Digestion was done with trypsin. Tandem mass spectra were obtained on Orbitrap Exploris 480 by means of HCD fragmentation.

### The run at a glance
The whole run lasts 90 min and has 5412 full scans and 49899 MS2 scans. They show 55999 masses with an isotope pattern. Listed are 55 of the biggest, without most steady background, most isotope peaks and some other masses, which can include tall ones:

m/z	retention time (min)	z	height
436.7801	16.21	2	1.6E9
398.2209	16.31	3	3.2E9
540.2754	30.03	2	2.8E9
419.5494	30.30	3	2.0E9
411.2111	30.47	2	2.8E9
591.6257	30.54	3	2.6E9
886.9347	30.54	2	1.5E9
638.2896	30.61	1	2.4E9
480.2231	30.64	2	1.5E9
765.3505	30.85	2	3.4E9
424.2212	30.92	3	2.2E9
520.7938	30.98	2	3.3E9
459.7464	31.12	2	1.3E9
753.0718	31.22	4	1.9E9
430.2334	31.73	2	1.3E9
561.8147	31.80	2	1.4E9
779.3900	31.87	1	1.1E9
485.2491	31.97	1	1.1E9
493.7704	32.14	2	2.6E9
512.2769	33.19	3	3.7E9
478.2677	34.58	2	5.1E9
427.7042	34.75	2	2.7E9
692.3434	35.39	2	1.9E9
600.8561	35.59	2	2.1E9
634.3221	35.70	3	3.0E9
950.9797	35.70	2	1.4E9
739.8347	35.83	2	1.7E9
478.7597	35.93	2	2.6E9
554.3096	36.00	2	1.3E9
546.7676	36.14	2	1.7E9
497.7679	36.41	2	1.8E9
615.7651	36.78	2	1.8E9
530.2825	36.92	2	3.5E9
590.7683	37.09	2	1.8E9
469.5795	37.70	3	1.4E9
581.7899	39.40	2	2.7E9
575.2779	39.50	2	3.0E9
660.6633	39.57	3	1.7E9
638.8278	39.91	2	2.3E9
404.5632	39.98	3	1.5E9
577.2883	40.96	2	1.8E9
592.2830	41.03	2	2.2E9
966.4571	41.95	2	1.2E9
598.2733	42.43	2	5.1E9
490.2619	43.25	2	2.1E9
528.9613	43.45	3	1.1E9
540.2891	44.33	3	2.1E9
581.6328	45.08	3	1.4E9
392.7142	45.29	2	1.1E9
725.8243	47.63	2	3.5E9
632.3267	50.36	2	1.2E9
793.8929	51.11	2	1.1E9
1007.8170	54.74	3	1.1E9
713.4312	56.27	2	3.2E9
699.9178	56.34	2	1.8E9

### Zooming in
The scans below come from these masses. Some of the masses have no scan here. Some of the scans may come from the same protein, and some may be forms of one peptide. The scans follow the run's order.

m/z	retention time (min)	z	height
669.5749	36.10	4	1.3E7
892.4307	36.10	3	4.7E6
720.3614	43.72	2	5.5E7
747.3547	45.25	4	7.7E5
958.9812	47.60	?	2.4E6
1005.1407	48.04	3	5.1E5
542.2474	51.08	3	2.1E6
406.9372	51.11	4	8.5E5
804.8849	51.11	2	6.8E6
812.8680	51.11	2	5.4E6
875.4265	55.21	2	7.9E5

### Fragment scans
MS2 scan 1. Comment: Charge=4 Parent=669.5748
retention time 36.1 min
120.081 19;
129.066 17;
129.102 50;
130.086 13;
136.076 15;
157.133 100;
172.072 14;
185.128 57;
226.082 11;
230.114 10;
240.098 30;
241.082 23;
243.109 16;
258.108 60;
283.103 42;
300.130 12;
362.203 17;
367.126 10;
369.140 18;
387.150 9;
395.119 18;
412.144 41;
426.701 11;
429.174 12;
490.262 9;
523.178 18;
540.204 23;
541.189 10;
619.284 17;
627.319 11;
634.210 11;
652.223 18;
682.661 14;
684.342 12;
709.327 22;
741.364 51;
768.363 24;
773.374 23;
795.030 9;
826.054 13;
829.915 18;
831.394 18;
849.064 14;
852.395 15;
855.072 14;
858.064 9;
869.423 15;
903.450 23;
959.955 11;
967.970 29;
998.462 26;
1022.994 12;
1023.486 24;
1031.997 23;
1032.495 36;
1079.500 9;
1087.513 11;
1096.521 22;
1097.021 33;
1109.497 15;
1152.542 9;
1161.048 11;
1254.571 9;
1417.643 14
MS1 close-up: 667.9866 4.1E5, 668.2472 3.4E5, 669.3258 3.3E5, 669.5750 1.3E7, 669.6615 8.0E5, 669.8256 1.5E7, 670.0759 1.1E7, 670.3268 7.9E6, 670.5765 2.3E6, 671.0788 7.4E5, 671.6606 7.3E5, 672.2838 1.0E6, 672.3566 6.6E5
Putative peptide: LAGNQEQEFLKYQQEQGGHQSQK
Reliability: 0.99
Annotated peaks:
120.081 → imm. F
129.066 → internal AG
129.102 → y1-H2O
130.086 → y1-NH3
136.076 → imm. Y
157.133 → a2
172.072 → internal GN
185.128 → b2
230.114 → internal QE-CO
240.098 → internal QE-H2O
243.109 → internal NQ
258.108 → internal QE
300.130 → internal GNQ
362.203 → y3
369.140 → internal EQE-H2O
387.150 → internal EQE
426.701 → y8-NH3++
429.174 → internal GNQE
490.262 → y4
619.284 → y11-NH3++
627.319 → y5
684.342 → y6
709.327 → y12++
773.374 → y13++
829.915 → y14++
869.423 → y8
903.450 → y15++
967.970 → b16++
998.462 → y9
1022.994 → y17-H2O++
1023.486 → y17-NH3++
1031.997 → y17++
1032.495 → y17++ iso1
1087.513 → y18-H2O++
1096.521 → y18++
1097.021 → y18++ iso1
1109.497 → y10-NH3
1254.571 → y11
1417.643 → y12

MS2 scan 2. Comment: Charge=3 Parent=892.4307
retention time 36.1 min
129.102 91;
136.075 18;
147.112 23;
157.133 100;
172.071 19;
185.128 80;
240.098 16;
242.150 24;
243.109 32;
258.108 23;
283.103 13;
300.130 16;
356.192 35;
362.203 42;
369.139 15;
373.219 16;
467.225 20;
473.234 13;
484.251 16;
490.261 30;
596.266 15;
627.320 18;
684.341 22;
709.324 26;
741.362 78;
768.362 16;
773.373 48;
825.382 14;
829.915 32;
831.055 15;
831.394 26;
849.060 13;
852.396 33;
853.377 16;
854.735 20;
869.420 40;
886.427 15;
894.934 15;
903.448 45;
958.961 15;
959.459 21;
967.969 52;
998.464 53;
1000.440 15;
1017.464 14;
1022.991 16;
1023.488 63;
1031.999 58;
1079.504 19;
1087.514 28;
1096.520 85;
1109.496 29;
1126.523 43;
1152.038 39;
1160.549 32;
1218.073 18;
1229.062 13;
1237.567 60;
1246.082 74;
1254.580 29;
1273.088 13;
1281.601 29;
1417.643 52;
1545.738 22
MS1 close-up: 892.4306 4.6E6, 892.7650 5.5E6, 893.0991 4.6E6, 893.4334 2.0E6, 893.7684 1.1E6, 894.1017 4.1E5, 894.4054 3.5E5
The same neutral mass as scan 1, at another charge and at about the same time. Shared peaks include that scan's y11, y12, y12++, y13++, y14++, y15++, y17++ and y18++.
Putative peptide: LAGNQEQEFLKYQQEQGGHQSQK
Reliability: 0.99
Annotated peaks:
129.102 → y1-H2O
136.075 → imm. Y
147.112 → y1
157.133 → a2
172.071 → internal GN
185.128 → b2
240.098 → internal QE-H2O
242.150 → b3
243.109 → internal NQ
258.108 → internal QE
300.130 → internal GNQ
356.192 → b4
362.203 → y3
467.225 → b5-NH3
473.234 → y4-NH3
484.251 → b5
490.261 → y4
596.266 → b6-NH3
627.320 → y5
684.341 → y6
709.324 → y12++
773.373 → y13++
829.915 → y14++
831.055 → y21+++
831.394 → y21+++ iso1
854.735 → y22+++
869.420 → y8
886.427 → p-H2O+++
894.934 → b15-H2O++
903.448 → y15++
958.961 → b16-H2O++
959.459 → b16-NH3++
967.969 → b16++
998.464 → y9
1000.440 → b9-NH3
1017.464 → b9
1022.991 → y17-H2O++
1023.488 → y17-NH3++
1031.999 → y17++
1087.514 → y18-H2O++
1096.520 → y18++
1109.496 → y10-NH3
1126.523 → y10
1152.038 → y19-NH3++
1160.549 → y19++
1246.082 → y21++
1254.580 → y11
1273.088 → y22-NH3++
1281.601 → y22++
1417.643 → y12
1545.738 → y13

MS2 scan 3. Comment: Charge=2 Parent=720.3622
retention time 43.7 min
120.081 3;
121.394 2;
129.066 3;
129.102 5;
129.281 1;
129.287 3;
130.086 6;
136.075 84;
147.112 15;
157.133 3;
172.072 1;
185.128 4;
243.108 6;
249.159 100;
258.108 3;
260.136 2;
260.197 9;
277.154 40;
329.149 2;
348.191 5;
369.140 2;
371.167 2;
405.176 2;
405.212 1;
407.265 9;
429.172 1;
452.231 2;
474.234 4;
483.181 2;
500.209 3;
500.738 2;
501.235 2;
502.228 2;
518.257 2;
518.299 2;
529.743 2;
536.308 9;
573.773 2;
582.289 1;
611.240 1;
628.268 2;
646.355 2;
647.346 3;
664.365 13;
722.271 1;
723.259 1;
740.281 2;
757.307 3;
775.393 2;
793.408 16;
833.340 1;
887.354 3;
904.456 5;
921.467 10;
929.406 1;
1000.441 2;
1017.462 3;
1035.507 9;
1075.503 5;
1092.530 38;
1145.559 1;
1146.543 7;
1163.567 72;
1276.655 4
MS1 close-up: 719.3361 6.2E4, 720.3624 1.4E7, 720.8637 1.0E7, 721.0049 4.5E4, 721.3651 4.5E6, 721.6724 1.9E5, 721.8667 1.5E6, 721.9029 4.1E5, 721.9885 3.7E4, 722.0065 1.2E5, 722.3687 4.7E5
Putative peptide: YLAGNQEQEFLK
Reliability: 0.99
Annotated peaks:
120.081 → imm. F
129.066 → internal AG
129.102 → y1-H2O
130.086 → y1-NH3
136.075 → imm. Y
147.112 → y1
157.133 → internal LA-CO
172.072 → internal GN
185.128 → internal LA
243.108 → internal NQ
249.159 → a2
258.108 → internal QE
260.197 → y2
277.154 → b2
348.191 → b3
371.167 → internal AGNQ
405.176 → internal QEF
405.212 → b4
407.265 → y3
429.172 → internal GNQE
452.231 → y7-H2O++
500.209 → internal NQEQ
502.228 → b5-NH3
518.257 → y8++
518.299 → y4-H2O
536.308 → y4
573.773 → y10-NH3++
582.289 → y10++
646.355 → y5-H2O
664.365 → y5
775.393 → y6-H2O
793.408 → y6
921.467 → y7
1035.507 → y8
1075.503 → y9-NH3
1092.530 → y9
1145.559 → y10-H2O
1146.543 → y10-NH3
1163.567 → y10
1276.655 → y11

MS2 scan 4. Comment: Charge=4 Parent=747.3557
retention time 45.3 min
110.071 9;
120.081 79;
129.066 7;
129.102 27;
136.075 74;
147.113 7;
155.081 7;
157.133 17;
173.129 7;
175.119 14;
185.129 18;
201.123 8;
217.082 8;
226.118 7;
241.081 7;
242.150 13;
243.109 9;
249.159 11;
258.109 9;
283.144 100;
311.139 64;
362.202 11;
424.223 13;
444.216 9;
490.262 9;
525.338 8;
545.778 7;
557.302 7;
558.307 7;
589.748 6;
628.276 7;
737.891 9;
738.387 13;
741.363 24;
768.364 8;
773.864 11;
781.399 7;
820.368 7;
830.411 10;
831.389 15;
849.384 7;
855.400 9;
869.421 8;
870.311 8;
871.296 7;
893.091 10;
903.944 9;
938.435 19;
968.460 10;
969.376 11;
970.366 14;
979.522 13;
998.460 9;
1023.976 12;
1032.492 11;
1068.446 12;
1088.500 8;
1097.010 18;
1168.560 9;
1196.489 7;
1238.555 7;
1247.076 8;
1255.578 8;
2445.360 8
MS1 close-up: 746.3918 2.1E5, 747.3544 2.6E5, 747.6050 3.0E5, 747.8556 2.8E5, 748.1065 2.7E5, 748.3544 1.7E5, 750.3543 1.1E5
Relative to scan 2, the neutral mass is about 311.12 Da heavier. Shared peaks include that scan's y1, y3, y4, y8 and y9.
Putative peptide: FYLAGNQEQEFLKYQQ[Deamidated]EQGGHQSQK
Reliability: 0.60
Close rivals: FYLAGNQEQEFLKYQ[Deamidated]QEQGGHQSQK, 0.40
Too few site-determining ions to place the modification firmly.
Annotated peaks, assuming the first:
110.071 → imm. H
120.081 → imm. F
129.066 → internal AG
129.102 → y1-H2O
136.075 → imm. Y
147.113 → y1
157.133 → internal LA-CO
185.129 → internal LA
242.150 → internal LAG
243.109 → internal NQ
258.109 → internal QE
283.144 → a2
311.139 → b2
362.202 → y3
424.223 → b3
490.262 → y4
628.276 → y11++
741.363 → y7
773.864 → y13++
830.411 → y14++
831.389 → y21+++
869.421 → y8
903.944 → y15++
968.460 → y16++
998.460 → y9
1023.976 → y17-NH3++
1032.492 → y17++
1088.500 → y18-NH3++
1097.010 → y18++
1238.555 → y11-NH3
1255.578 → y11

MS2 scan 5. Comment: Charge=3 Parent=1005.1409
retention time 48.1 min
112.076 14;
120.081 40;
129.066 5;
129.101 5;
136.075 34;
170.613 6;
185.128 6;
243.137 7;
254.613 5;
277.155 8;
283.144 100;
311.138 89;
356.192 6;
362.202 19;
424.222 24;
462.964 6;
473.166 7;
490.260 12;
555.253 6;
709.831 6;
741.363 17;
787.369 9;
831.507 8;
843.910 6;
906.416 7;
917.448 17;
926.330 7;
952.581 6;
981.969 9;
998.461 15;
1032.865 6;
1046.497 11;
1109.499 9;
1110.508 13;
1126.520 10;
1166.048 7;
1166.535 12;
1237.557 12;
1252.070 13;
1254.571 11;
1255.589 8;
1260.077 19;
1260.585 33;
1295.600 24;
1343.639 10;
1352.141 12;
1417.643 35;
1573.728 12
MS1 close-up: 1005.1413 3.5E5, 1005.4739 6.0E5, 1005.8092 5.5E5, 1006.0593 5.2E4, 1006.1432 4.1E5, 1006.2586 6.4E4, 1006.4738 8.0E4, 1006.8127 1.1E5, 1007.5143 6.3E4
Compared with scan 2, this peptide measures about 338.13 Da heavier. The peaks in common include scan 2's y3, y4, y9, y10, y11 and y12.
Putative peptide: FYLAGNQEQEFLK[Formyl]YQQEQGGHQSQK
Reliability: 0.90
Annotated peaks:
120.081 → imm. F
129.066 → internal AG
129.101 → y1-H2O
136.075 → imm. Y
185.128 → internal LA
277.155 → internal YL
283.144 → a2
311.138 → b2
356.192 → internal LAGN
362.202 → y3
424.222 → b3
490.260 → y4
555.253 → y10-NH3++
741.363 → y7
787.369 → y13++
843.910 → y14++
917.448 → y15++
981.969 → y16++
998.461 → y9
1109.499 → y10-NH3
1110.508 → y18++
1126.520 → y10
1237.557 → y11-NH3
1254.571 → y11
1260.077 → y21++
1260.585 → y21++ iso1
1295.600 → y22++
1352.141 → y23++
1417.643 → y12
1573.728 → y13

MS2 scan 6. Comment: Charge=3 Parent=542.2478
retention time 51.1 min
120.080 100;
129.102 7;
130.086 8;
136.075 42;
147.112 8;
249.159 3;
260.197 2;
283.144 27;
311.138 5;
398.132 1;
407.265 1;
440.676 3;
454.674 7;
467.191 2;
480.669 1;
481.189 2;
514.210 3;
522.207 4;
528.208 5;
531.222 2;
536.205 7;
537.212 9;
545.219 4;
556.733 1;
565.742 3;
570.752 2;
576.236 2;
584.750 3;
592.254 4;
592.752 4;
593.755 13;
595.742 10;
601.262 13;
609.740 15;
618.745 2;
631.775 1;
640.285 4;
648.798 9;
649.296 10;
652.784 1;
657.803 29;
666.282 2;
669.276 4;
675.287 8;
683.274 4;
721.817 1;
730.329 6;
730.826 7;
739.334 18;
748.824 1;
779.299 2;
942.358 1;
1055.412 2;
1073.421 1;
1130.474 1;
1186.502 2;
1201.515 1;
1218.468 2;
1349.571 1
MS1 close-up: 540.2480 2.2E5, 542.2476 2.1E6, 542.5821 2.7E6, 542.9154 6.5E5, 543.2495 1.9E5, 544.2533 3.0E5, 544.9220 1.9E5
Relative to scan 3, the neutral mass is about 185.01 Da heavier. The peaks in common include scan 3's y1, y2 and y3.
Putative peptide: FYLAGNQEQEFLK + a calcium ion in place of two protons (+37.947 Da) (site open)
Reliability: 0.90
Annotated peaks:
120.080 → imm. F
129.102 → y1-H2O
130.086 → y1-NH3
136.075 → imm. Y
147.112 → y1
260.197 → y2
283.144 → a2
311.138 → b2
407.265 → y3
556.733 → y9-H2O++
565.742 → y9++
592.254 → y10-H2O++
592.752 → y10-NH3++
601.262 → y10++
648.798 → y11-H2O++
649.296 → b6-NH3
657.803 → y11++
730.329 → y12-H2O++
730.826 → y12-NH3++
739.334 → y12++
1130.474 → y9
1201.515 → y10
1218.468 → b10

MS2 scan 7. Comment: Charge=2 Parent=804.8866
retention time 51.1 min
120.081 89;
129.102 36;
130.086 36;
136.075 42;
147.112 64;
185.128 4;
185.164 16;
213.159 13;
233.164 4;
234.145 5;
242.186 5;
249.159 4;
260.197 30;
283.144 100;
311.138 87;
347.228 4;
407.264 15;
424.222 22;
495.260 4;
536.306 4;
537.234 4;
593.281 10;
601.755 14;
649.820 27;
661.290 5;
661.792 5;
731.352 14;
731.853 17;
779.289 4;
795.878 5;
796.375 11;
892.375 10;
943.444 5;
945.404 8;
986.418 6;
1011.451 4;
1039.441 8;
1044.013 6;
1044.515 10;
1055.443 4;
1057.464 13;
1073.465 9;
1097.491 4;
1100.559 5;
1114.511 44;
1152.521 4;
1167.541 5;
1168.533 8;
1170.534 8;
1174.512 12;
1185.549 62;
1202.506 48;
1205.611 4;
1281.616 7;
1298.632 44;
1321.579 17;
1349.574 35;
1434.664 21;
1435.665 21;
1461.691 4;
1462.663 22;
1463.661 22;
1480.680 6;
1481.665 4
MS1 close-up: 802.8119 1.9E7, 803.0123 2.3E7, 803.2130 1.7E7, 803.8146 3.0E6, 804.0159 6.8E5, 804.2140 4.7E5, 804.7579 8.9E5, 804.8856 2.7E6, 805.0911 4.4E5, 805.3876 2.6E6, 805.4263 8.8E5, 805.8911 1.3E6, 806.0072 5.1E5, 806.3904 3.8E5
Compared with scan 6, this peptide measures about 15.96 Da lighter. The peaks in common include scan 6's b2, y1, y2 and y3. Shifted by that mass, divided by the ion's charge: scan 6's b10 to 1202.506, y9 to 1114.511, y10 to 1185.549, y10++ to 593.281, y11++ to 649.820.
Putative peptide: FYLAGNQEQEFLK with a sodium ion in place of a proton (+21.982 Da); the site is not settled
Reliability: 0.90
Annotated peaks:
120.081 → imm. F
129.102 → y1-H2O
130.086 → y1-NH3
136.075 → imm. Y
147.112 → y1
185.128 → internal LA
242.186 → y2-H2O
260.197 → y2
283.144 → a2
311.138 → b2
407.264 → y3
424.222 → b3
495.260 → b4
536.306 → y4
593.281 → y10++
649.820 → y11++
731.352 → y12++
731.853 → y12++ iso1
795.878 → p-H2O++
796.375 → p-NH3++
943.444 → y7
945.404 → b8
1073.465 → b9
1097.491 → y9-NH3
1114.511 → y9
1167.541 → y10-H2O
1174.512 → a10
1185.549 → y10
1202.506 → b10
1281.616 → y11-NH3
1298.632 → y11
1321.579 → a11
1349.574 → b11
1434.664 → a12
1435.665 → a12 iso1
1461.691 → y12
1462.663 → b12
1463.661 → b12 iso1

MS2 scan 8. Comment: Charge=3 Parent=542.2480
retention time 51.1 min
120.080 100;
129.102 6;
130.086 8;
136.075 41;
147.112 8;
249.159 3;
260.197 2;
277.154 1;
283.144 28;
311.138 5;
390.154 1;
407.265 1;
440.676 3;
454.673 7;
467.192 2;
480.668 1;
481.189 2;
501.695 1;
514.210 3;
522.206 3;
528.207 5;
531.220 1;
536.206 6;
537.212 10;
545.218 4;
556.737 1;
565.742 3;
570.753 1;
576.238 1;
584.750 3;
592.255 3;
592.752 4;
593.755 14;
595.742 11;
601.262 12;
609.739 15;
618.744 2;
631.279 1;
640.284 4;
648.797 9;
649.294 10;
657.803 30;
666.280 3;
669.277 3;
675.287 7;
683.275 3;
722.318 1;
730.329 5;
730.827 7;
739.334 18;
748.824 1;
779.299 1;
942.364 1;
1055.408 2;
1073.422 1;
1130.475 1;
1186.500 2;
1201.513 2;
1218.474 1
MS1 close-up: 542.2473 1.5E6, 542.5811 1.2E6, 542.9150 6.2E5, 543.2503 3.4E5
Same precursor as scan 6 and at about the same time. The peaks in common include scan 6's y2, y3, y9, y9++, y10, y10++, y11++ and y12++.
Putative peptide: FYLAGNQEQEFLK with a calcium ion in place of two protons (+37.947 Da); the site is not settled
Reliability: 0.90
Annotated peaks:
120.080 → imm. F
129.102 → y1-H2O
130.086 → y1-NH3
136.075 → imm. Y
147.112 → y1
249.159 → internal YL-CO
260.197 → y2
277.154 → internal YL
283.144 → a2
311.138 → b2
407.265 → y3
556.737 → y9-H2O++
565.742 → y9++
592.255 → y10-H2O++
592.752 → y10-NH3++
601.262 → y10++
648.797 → y11-H2O++
649.294 → b6-NH3
657.803 → y11++
730.329 → y12-H2O++
730.827 → y12-NH3++
739.334 → y12++
1130.475 → y9
1201.513 → y10
1218.474 → b10

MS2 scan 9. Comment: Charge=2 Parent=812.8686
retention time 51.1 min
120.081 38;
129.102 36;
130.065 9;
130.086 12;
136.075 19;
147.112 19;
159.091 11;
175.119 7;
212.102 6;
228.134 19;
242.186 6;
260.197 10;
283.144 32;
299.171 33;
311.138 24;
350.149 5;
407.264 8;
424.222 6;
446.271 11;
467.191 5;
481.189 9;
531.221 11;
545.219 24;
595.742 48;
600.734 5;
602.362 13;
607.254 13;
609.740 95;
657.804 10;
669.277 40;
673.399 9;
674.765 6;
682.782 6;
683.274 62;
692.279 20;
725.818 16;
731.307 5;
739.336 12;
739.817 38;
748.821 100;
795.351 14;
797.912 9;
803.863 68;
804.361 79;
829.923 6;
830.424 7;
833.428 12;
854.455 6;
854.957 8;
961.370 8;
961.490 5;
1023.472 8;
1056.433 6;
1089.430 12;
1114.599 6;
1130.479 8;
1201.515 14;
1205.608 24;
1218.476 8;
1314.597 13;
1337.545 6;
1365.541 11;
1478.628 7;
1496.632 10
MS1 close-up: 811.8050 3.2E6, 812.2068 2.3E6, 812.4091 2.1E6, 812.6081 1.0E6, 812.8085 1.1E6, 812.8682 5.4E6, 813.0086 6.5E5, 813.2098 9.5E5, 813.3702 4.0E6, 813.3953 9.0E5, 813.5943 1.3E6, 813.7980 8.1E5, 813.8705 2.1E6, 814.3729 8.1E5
Same neutral mass as scan 8, at another charge and at about the same time. Shared peaks include scan 8's b10, y1, y2, y3, y9, y10, y11++ and y12++.
Putative peptide: FYLAGNQEQEFLK plus a calcium ion in place of two protons (+37.947 Da), site not determined
Reliability: 0.90
Annotated peaks:
120.081 → imm. F
129.102 → y1-H2O
130.086 → y1-NH3
136.075 → imm. Y
147.112 → y1
242.186 → y2-H2O
260.197 → y2
283.144 → a2
311.138 → b2
407.264 → y3
424.222 → b3
657.804 → y11++
739.336 → y12++
803.863 → p-H2O++
804.361 → p-NH3++
961.370 → b8
1056.433 → y8-NH3
1089.430 → b9
1130.479 → y9
1201.515 → y10
1218.476 → b10
1314.597 → y11
1337.545 → a11
1365.541 → b11
1478.628 → b12

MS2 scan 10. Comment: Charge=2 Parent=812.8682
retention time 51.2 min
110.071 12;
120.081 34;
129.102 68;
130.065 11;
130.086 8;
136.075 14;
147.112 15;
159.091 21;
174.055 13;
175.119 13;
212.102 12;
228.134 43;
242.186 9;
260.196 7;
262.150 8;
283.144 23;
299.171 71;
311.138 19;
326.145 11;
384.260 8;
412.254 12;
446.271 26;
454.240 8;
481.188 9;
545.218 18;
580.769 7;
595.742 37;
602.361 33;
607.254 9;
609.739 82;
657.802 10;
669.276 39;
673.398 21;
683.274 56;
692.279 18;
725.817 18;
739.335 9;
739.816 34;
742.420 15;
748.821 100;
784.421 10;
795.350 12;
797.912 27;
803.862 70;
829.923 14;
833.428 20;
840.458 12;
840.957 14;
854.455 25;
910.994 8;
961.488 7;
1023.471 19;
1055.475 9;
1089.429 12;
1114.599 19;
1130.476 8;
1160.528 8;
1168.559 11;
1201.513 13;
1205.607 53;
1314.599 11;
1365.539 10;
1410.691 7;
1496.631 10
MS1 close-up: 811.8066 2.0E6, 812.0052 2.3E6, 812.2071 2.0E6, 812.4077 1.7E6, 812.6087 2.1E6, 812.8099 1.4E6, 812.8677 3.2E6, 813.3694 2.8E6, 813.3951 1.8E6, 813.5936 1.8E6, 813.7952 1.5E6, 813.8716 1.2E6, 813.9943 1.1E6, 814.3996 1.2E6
Same neutral mass as scan 6, at another charge and at about the same time. Shared peaks include that scan's b2, y1, y2, y9, y10, y11++ and y12++.
Putative peptide: FYLAGNQEQEFLK, carrying a calcium ion in place of two protons (+37.947 Da) at an undetermined site
Reliability: 0.75
Annotated peaks:
120.081 → imm. F
129.102 → y1-H2O
130.086 → y1-NH3
136.075 → imm. Y
147.112 → y1
242.186 → y2-H2O
260.196 → y2
283.144 → a2
311.138 → b2
657.802 → y11++
739.335 → y12++
803.862 → p-H2O++
1089.429 → b9
1130.476 → y9
1201.513 → y10
1314.599 → y11
1365.539 → b11

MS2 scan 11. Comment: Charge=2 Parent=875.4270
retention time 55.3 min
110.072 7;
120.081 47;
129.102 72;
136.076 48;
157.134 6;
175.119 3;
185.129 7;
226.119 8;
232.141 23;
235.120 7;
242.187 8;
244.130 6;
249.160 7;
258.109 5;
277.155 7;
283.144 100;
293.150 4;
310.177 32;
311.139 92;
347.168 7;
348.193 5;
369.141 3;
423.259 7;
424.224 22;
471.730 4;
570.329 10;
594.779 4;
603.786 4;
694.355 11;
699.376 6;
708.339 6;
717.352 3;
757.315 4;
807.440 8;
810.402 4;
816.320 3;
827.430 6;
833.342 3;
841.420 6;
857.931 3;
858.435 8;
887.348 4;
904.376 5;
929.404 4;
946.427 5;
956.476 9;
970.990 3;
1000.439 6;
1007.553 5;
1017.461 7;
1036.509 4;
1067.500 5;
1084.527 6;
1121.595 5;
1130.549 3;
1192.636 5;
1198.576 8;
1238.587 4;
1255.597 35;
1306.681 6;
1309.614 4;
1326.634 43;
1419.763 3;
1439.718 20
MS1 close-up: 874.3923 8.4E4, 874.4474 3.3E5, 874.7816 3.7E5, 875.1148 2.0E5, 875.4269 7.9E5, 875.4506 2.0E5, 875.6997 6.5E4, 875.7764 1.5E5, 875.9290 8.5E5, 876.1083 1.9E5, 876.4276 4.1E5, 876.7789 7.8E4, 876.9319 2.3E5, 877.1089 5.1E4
Compared with scan 9, the neutral mass is about 125.12 Da heavier. Shared peaks include that scan's b2 and b3. Shifted by that mass: scan 9's y9 to 1255.597 (y10 here), y10 to 1326.634 (y11 here), y11 to 1439.718 (y12 here).
Putative peptide: FYLAGNQEQEFLKY
Reliability: 0.99
Annotated peaks:
120.081 → imm. F
136.076 → imm. Y
157.134 → internal LA-CO
185.129 → internal LA
242.187 → internal LK
249.160 → internal YL-CO
258.109 → internal QE
277.155 → internal YL
283.144 → a2
293.150 → y2-NH3
310.177 → y2
311.139 → b2
348.193 → internal YLA
423.259 → y3
424.224 → b3
570.329 → y4
699.376 → y5
810.402 → y6-NH3
827.430 → y6
956.476 → y7
1067.500 → y8-NH3
1084.527 → y8
1198.576 → y9
1255.597 → y10
1309.614 → y11-NH3
1326.634 → y11
1439.718 → y12

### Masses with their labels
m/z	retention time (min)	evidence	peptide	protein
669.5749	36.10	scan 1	LAGNQEQEFLKYQQEQGGHQSQK	GY1
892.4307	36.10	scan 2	LAGNQEQEFLKYQQEQGGHQSQK	GY1
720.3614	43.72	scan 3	YLAGNQEQEFLK	GY1 (or a close relative)
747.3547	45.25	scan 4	FYLAGNQEQEFLKYQQ[Deamidated]EQGGHQSQK (site uncertain)	GY1
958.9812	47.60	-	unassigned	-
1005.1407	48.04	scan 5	FYLAGNQEQEFLK[Formyl]YQQEQGGHQSQK	GY1
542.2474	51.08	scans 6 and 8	FYLAGNQEQEFLK with a calcium ion in place of two protons (+37.947 Da) (unlocalised)	GY1 (or a close relative)
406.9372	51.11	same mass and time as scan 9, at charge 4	FYLAGNQEQEFLK plus a calcium ion in place of two protons (+37.947 Da), site not determined	GY1 (or a close relative)
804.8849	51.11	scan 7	FYLAGNQEQEFLK and a sodium ion in place of a proton (+21.982 Da), position not fixed by the fragments	GY1 (or a close relative)
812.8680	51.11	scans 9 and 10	FYLAGNQEQEFLK + a calcium ion in place of two protons (+37.947 Da) (site open)	GY1 (or a close relative)
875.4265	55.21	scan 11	FYLAGNQEQEFLKY	GY1 (or a close relative)

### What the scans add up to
- Scans 1, 2, 3, 4, 5, 6, 7, 8, 9 and 11: 5 peptides of Glycinin G1 (GY1, P04776). These scans cover residues 182-206 of its 495 residues. 3 of the peptides could also come from a close relative. Scan 10 may belong here too.